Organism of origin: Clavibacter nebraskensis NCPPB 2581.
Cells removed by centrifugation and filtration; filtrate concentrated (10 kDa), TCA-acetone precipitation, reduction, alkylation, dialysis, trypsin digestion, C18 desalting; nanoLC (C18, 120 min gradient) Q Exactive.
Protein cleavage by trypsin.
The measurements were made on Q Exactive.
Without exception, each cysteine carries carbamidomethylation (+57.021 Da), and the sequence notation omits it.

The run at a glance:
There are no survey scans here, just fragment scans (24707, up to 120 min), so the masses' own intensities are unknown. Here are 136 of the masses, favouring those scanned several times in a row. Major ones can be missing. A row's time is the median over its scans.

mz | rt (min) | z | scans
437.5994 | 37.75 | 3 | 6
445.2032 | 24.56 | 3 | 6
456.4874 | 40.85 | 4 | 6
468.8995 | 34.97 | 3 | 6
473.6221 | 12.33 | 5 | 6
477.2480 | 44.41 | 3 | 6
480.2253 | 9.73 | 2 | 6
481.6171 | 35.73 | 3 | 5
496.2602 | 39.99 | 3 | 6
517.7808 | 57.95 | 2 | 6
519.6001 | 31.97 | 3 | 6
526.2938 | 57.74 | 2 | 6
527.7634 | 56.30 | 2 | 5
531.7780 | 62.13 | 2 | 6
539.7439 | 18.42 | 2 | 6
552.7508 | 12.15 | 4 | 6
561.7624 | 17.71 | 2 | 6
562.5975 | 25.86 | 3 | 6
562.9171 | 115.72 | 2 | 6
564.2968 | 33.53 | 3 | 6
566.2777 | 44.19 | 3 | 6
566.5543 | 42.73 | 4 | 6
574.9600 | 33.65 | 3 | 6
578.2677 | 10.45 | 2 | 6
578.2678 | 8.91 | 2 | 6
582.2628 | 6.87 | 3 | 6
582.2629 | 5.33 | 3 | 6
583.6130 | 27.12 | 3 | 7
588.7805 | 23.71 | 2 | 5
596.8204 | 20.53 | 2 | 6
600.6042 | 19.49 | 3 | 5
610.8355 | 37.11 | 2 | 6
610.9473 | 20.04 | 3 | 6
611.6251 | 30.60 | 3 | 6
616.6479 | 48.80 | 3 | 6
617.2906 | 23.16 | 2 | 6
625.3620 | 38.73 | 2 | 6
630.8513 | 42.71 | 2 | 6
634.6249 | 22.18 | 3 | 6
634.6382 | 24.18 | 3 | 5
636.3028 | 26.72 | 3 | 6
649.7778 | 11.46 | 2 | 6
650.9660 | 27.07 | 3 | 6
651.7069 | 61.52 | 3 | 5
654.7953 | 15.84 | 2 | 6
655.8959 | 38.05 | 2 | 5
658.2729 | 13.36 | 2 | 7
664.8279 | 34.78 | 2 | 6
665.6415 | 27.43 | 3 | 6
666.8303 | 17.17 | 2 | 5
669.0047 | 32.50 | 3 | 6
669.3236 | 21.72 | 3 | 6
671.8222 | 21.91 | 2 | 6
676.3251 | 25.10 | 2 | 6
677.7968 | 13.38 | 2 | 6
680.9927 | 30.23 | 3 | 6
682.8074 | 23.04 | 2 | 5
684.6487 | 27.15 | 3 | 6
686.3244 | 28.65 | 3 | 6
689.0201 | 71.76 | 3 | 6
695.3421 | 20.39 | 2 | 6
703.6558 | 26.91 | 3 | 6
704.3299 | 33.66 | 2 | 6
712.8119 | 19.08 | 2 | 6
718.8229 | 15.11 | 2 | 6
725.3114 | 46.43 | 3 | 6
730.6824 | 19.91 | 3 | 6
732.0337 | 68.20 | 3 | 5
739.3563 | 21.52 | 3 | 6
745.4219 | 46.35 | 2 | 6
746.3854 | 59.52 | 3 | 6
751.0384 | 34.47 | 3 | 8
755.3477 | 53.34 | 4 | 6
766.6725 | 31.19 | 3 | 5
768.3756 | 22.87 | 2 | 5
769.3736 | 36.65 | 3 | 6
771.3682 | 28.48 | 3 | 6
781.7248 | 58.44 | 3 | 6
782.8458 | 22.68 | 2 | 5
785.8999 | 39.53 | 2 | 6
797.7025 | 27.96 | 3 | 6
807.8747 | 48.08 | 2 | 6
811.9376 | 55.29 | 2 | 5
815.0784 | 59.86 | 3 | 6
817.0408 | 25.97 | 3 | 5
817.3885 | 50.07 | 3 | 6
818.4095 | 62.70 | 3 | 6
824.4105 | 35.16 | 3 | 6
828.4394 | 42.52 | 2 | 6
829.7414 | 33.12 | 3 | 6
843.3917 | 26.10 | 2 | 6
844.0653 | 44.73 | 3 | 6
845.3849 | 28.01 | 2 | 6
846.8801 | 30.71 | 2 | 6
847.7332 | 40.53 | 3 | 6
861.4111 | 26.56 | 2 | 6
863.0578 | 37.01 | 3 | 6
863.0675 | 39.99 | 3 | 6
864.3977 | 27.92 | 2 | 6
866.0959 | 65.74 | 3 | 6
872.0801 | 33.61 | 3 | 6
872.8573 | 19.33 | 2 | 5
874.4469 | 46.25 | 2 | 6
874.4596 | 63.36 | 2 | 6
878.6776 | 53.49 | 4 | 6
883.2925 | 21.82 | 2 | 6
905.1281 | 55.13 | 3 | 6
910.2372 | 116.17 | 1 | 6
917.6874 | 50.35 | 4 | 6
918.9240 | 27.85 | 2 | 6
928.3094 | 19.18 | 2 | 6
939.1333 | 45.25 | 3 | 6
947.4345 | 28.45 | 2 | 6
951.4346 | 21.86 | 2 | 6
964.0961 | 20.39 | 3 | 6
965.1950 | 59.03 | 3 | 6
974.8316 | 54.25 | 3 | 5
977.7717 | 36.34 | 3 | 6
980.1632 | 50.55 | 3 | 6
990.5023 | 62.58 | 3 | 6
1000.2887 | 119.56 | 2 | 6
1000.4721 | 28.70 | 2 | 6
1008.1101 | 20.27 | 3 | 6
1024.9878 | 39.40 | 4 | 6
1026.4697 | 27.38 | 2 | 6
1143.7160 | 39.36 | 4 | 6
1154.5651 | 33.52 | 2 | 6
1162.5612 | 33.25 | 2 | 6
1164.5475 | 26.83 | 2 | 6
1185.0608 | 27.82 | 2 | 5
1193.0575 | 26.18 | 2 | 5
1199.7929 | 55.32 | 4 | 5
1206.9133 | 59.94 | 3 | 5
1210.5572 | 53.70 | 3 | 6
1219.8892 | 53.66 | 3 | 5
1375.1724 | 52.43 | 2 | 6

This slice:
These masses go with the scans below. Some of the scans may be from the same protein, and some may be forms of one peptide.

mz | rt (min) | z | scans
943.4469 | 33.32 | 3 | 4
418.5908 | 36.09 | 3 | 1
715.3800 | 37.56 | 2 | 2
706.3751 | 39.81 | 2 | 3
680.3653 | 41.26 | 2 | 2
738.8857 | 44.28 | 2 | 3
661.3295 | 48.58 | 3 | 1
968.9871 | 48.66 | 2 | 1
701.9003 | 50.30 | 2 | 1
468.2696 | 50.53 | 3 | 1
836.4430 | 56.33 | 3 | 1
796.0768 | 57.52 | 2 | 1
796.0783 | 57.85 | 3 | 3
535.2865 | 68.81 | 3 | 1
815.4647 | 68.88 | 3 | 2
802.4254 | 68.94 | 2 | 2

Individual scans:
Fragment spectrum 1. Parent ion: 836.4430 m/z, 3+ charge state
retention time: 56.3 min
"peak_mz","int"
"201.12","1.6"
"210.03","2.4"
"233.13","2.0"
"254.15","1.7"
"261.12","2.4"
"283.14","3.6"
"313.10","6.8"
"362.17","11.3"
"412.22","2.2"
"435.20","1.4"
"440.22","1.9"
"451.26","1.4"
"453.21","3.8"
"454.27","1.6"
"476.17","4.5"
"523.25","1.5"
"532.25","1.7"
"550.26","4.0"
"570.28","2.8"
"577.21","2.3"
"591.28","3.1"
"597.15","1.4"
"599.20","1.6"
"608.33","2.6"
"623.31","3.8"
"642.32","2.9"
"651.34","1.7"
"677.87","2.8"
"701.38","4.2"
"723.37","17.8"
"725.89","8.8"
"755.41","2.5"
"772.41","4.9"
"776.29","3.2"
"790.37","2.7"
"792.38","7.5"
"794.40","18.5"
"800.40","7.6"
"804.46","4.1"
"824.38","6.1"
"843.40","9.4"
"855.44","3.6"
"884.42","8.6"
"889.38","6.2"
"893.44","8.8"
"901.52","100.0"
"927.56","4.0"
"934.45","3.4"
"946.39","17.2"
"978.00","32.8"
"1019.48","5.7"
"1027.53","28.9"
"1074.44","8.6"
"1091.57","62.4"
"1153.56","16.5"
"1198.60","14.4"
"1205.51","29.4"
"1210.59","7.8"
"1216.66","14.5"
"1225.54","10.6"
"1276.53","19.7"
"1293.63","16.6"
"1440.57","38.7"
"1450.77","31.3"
Candidate: VTGPVVDIEFPHDSIPPVYNALK - 90%
Protein: ATP synthase subunit beta (atpD, A0AAI8ZHM1)
Fragment matches:
ion	m/z
b2+	201.12
internal GPV	254.15
y8++	451.26
internal HDSI	453.21
b5+	454.27
internal PHDSI	550.26
y5+	608.33
internal PPVYNA	642.32
y13++	725.89
y7+	804.46
y15-NH3++	855.44
y8+	901.52
y17++	978.00
y18++	1027.53
y11+	1216.66
y13+	1450.77

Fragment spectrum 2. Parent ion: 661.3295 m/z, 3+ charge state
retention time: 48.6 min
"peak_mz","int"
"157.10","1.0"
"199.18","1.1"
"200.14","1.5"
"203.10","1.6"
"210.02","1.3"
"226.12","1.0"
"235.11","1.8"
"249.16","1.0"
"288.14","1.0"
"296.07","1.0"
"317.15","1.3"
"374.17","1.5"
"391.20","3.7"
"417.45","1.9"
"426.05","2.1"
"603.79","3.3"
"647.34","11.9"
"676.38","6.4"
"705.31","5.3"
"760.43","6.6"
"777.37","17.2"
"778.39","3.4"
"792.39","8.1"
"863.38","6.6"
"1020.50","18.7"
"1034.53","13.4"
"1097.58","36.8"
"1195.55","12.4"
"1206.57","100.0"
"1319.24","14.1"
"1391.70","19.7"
Candidate: no peptide assigned

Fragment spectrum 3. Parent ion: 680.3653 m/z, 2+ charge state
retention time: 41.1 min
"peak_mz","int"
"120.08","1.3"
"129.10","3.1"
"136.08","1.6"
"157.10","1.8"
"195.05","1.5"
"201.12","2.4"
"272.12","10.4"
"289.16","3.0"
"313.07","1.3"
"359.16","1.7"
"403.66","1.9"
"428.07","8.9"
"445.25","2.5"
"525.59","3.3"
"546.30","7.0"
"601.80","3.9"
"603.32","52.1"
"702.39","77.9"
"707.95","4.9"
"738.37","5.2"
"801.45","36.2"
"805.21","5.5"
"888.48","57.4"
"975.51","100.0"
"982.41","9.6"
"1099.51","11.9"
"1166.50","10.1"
Candidate: GVDISSVVGTGVGGR - 99%
Protein: Dihydrolipoamide acetyltransferase component of pyruvate dehydrogenase complex (aceF, A0AAI8ZIH3)
Fragment matches:
ion	m/z
a2+	129.10
b2+	157.10
internal IS	201.12
b3+	272.12
y3+	289.16
y5+	445.25
y6+	546.30
y7+	603.32
y8+	702.39
y9+	801.45
y10+	888.48
y11+	975.51

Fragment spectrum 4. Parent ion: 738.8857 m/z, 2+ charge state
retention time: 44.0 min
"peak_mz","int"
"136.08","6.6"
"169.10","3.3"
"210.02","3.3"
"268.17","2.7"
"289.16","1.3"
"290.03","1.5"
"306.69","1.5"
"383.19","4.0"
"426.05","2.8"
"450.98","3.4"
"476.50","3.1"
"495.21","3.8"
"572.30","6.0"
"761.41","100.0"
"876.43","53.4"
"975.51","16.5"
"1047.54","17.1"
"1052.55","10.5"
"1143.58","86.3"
Candidate: GLYPAVDPLTSTSR - 90%
Protein: ATP synthase subunit beta (atpD, A0AAI8ZHM1)
Fragment matches:
ion	m/z
immonium Y	136.08
internal PA	169.10
internal PAV	268.17
internal PAVD	383.19
y11++	572.30
y7+	761.41
y8+	876.43
y9+	975.51
y11+	1143.58

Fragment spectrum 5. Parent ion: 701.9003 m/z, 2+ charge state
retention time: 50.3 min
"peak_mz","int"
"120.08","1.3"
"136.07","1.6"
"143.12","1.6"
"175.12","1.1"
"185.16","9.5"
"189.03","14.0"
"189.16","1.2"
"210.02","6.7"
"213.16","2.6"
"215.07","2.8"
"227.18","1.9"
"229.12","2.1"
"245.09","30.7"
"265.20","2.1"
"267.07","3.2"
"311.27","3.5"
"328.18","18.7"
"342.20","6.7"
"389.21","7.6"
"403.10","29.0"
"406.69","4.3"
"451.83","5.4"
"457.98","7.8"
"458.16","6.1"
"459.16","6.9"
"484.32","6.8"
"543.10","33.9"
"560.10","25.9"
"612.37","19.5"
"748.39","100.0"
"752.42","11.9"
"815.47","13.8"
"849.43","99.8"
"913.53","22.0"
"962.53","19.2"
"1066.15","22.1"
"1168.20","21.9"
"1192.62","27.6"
Candidate: VIDLLTPYVQGGK - 99%
Protein: ATP synthase subunit beta (atpD, A0AAI8ZHM1)
Fragment matches:
ion	m/z
immonium Y	136.07
a2+	185.16
b2+	213.16
internal LL	227.18
internal ID	229.12
b3+	328.18
internal IDL	342.20
y4+	389.21
y7+	748.39
y8+	849.43
y9+	962.53

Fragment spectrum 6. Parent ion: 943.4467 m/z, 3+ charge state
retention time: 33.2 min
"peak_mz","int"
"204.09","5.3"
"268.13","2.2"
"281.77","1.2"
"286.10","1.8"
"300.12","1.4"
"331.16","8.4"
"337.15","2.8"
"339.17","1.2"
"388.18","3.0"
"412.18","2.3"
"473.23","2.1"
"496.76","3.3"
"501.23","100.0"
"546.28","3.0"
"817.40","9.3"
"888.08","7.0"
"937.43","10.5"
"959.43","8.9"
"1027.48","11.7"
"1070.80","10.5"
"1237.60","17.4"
Candidate: unidentified

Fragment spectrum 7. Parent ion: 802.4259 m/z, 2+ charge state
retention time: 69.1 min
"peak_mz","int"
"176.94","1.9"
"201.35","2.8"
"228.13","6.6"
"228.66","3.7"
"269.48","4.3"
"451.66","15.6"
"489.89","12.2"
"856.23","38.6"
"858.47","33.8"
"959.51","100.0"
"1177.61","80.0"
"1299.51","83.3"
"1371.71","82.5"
Candidate: NLAQFATEIADLAAR - 90%
Protein: Dihydrolipoamide acetyltransferase component of pyruvate dehydrogenase complex (aceF, A0AAI8ZIH3)
Fragment matches:
ion	m/z
b2+	228.13
y8+	858.47
y9+	959.51
y11+	1177.61

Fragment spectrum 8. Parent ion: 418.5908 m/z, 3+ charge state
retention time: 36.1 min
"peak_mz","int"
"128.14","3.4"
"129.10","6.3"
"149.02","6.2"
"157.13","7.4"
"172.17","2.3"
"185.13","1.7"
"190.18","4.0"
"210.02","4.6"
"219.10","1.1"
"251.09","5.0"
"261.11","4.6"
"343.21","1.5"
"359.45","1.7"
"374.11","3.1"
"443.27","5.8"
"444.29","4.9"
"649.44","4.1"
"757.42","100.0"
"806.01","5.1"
Candidate: AIALKPTDGLVR - 90%
Protein: ATP synthase subunit beta (atpD, A0AAI8ZHM1)
Fragment matches:
ion	m/z
a2+	157.13
b2+	185.13
y8++	443.27
y4+	444.29
y7+	757.42

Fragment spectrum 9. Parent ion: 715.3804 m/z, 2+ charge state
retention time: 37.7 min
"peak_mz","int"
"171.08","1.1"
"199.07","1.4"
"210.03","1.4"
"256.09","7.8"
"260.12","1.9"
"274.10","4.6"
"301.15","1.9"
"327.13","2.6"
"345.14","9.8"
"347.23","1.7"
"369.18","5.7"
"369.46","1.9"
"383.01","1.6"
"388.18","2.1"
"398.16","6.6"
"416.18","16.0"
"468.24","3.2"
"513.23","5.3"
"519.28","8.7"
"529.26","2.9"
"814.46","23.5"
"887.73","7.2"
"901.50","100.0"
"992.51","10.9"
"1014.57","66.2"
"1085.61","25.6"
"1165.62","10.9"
Candidate: DTGAAISVPVGDVTK - 99%
Protein: ATP synthase subunit beta (atpD, A0AAI8ZHM1)
Fragment matches:
ion	m/z
b2-H2O+	199.07
b3-H2O+	256.09
b3+	274.10
internal TGAA	301.15
b4-H2O+	327.13
b4+	345.14
y3+	347.23
internal PVGD	369.18
a5+	388.18
b5-H2O+	398.16
b5+	416.18
internal PVGDV	468.24
y5+	519.28
b6+	529.26
y8+	814.46
y9+	901.50
y10+	1014.57
y11+	1085.61

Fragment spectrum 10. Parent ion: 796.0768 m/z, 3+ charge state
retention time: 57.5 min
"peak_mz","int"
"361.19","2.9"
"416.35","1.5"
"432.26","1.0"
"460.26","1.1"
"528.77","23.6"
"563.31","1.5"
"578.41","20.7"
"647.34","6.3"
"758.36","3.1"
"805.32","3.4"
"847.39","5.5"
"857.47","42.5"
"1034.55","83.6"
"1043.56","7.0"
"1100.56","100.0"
Candidate: VFNVTGDILNNVGGEPIEITER - 90%
Protein: ATP synthase subunit beta (atpD, A0AAI8ZHM1)
Fragment matches:
ion	m/z
b3+	361.19
a4+	432.26
b4+	460.26
y5+	647.34
y7+	857.47
y10+	1100.56

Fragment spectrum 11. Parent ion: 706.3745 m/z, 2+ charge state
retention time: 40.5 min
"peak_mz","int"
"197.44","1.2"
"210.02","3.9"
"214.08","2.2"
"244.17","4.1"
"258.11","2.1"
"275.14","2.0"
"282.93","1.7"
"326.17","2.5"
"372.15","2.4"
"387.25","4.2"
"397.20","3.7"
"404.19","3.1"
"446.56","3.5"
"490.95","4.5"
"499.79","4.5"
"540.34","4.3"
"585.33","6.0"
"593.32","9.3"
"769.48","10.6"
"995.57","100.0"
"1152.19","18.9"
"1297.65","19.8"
Candidate: unknown

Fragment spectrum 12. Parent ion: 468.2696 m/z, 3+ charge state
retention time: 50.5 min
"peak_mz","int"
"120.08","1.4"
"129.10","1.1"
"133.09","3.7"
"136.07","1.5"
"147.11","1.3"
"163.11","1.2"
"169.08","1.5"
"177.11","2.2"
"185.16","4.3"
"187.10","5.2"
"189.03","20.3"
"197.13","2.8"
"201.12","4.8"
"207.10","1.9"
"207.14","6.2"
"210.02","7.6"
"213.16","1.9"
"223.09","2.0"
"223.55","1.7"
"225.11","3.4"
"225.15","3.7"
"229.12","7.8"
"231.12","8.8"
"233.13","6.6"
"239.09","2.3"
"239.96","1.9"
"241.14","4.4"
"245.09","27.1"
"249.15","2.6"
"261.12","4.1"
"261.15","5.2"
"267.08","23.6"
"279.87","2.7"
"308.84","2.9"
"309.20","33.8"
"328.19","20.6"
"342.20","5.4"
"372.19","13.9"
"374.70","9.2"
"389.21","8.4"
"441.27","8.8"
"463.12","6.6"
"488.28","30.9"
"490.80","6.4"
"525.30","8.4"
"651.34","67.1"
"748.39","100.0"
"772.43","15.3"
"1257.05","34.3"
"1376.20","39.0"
Same neutral mass as scan 5, in a different charge state and at about the same time. Shared peaks include scan 5's b2+, b3+, y4+ and y7+.
Candidate: VIDLLTPYVQGGK - 99%
Protein: ATP synthase subunit beta (atpD, A0AAI8ZHM1)
Fragment matches:
ion	m/z
y1-H2O+	129.10
immonium Y	136.07
y1+	147.11
a2+	185.16
internal ID-CO	201.12
b2+	213.16
internal ID	229.12
internal PY-CO	233.13
internal PY	261.12
y3+	261.15
b3+	328.19
internal IDL	342.20
y4-NH3+	372.19
y7++	374.70
y4+	389.21
b4+	441.27
y5+	488.28
y6+	651.34
y7+	748.39

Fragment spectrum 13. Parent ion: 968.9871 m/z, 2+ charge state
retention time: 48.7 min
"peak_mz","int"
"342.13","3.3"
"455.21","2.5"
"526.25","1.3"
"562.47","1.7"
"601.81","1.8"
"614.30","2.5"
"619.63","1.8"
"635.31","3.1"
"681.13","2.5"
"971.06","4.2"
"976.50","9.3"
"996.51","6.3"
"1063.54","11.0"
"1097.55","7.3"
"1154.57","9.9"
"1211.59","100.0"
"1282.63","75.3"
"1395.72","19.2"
Candidate: LSPDELAGGTFTLTNTGSR - 90%
Protein: Dihydrolipoamide acetyltransferase component of pyruvate dehydrogenase complex (aceF, A0AAI8ZIH3)
Fragment matches:
ion	m/z
internal PDE	342.13
internal PDEL	455.21
internal PDELA	526.25
y6+	635.31
y9+	996.51
y10+	1097.55
y11+	1154.57
y12+	1211.59
y13+	1282.63
y14+	1395.72

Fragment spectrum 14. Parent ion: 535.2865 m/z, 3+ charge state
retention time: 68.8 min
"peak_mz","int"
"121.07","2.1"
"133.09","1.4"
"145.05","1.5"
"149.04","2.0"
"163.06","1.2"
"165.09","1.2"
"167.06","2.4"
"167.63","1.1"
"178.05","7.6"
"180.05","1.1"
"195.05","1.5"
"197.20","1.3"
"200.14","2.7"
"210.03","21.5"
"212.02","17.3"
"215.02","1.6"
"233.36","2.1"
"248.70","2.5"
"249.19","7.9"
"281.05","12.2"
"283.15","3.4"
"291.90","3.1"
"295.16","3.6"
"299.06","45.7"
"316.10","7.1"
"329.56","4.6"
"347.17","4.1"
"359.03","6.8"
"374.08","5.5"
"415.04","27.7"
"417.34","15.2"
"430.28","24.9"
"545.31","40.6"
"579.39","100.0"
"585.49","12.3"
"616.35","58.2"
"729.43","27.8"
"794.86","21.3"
Candidate: NLAQFATEIADLAAR - 90%
Protein: Dihydrolipoamide acetyltransferase component of pyruvate dehydrogenase complex (aceF, A0AAI8ZIH3)
Fragment matches:
ion	m/z
a2+	200.14
internal AQF	347.17
y4+	430.28
y5+	545.31
y6+	616.35
y7+	729.43

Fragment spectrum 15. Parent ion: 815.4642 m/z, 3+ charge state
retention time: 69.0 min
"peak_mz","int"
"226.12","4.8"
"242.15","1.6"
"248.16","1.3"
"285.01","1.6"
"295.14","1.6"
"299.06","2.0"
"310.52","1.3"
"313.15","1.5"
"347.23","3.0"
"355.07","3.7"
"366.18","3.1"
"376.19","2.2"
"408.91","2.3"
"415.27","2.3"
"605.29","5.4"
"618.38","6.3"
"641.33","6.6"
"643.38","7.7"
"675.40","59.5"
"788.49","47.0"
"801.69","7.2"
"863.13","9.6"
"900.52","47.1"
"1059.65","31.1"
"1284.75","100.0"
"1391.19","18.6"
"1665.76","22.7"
Candidate: GALFDTPVVFLPQSAILGTGIVTK - 90%
Protein: Dihydrolipoamide acetyltransferase component of pyruvate dehydrogenase complex (aceF, A0AAI8ZIH3)
Fragment matches:
ion	m/z
internal PQ	226.12
b3+	242.15
y2+	248.16
internal PQS-H2O	295.14
internal PQS	313.15
y3+	347.23
internal LFD	376.19
b6+	605.29
y6+	618.38
y7+	675.40
y8+	788.49
y11+	1059.65
y13+	1284.75

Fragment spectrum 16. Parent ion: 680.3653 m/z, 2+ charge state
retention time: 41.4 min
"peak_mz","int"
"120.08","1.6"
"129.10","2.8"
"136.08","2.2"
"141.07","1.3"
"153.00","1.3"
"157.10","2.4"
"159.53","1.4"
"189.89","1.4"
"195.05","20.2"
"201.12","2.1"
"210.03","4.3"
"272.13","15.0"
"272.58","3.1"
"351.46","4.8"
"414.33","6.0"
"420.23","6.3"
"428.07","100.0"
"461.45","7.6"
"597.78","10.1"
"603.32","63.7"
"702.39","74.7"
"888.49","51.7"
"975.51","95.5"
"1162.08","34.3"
Same precursor as scan 3 and at about the same time. Recurring here: that scan's b2+, b3+, y7+, y8+, y10+ and y11+.
Candidate: GVDISSVVGTGVGGR - 90%
Protein: Dihydrolipoamide acetyltransferase component of pyruvate dehydrogenase complex (aceF, A0AAI8ZIH3)
Fragment matches:
ion	m/z
a2+	129.10
b2+	157.10
internal IS	201.12
b3+	272.13
y7+	603.32
y8+	702.39
y10+	888.49
y11+	975.51

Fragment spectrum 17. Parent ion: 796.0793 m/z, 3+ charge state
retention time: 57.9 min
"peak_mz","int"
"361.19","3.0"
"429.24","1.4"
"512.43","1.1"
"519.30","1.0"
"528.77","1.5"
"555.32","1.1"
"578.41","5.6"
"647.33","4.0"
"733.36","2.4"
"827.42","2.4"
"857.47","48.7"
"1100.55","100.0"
Same precursor as scan 10 and at about the same time. Shared peaks include that scan's b3+, y5+, y7+ and y10+.
Candidate: VFNVTGDILNNVGGEPIEITER - 60%
Protein: ATP synthase subunit beta (atpD, A0AAI8ZHM1), if the peptide is right
Fragment matches:
ion	m/z
b3+	361.19
y7++	429.24
y5+	647.33
b7+	733.36
y7+	857.47
y10+	1100.55

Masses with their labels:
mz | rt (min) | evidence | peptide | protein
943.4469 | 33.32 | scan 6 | not assigned | -
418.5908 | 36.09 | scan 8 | AIALKPTDGLVR | atpD
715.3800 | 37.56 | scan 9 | DTGAAISVPVGDVTK | atpD
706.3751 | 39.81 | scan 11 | not assigned | -
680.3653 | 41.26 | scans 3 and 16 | GVDISSVVGTGVGGR | aceF
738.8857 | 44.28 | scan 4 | GLYPAVDPLTSTSR | atpD
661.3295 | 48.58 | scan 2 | not assigned | -
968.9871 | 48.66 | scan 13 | LSPDELAGGTFTLTNTGSR | aceF
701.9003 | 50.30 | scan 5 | VIDLLTPYVQGGK | atpD
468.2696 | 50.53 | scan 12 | VIDLLTPYVQGGK | atpD
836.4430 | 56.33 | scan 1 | VTGPVVDIEFPHDSIPPVYNALK | atpD
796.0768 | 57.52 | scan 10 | VFNVTGDILNNVGGEPIEITER | atpD
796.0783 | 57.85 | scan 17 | VFNVTGDILNNVGGEPIEITER (uncertain) | atpD, if the peptide is right
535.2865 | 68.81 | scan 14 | NLAQFATEIADLAAR | aceF
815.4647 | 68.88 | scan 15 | GALFDTPVVFLPQSAILGTGIVTK | aceF
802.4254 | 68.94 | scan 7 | NLAQFATEIADLAAR | aceF

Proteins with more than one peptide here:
- Scans 1, 4, 5, 8, 9, 10 and 12: 6 peptides of ATP synthase subunit beta (atpD, A0AAI8ZHM1). These scans cover residues 23-45, 72-83, 89-103, 106-127, 153-165 and 351-364 of its 486 residues. Scan 17 may belong here too.
- Scans 3, 7, 13, 14, 15 and 16: 4 peptides of Dihydrolipoamide acetyltransferase component of pyruvate dehydrogenase complex (aceF, A0AAI8ZIH3). These scans cover residues 190-204, 358-372 and 378-420 of its 477 residues.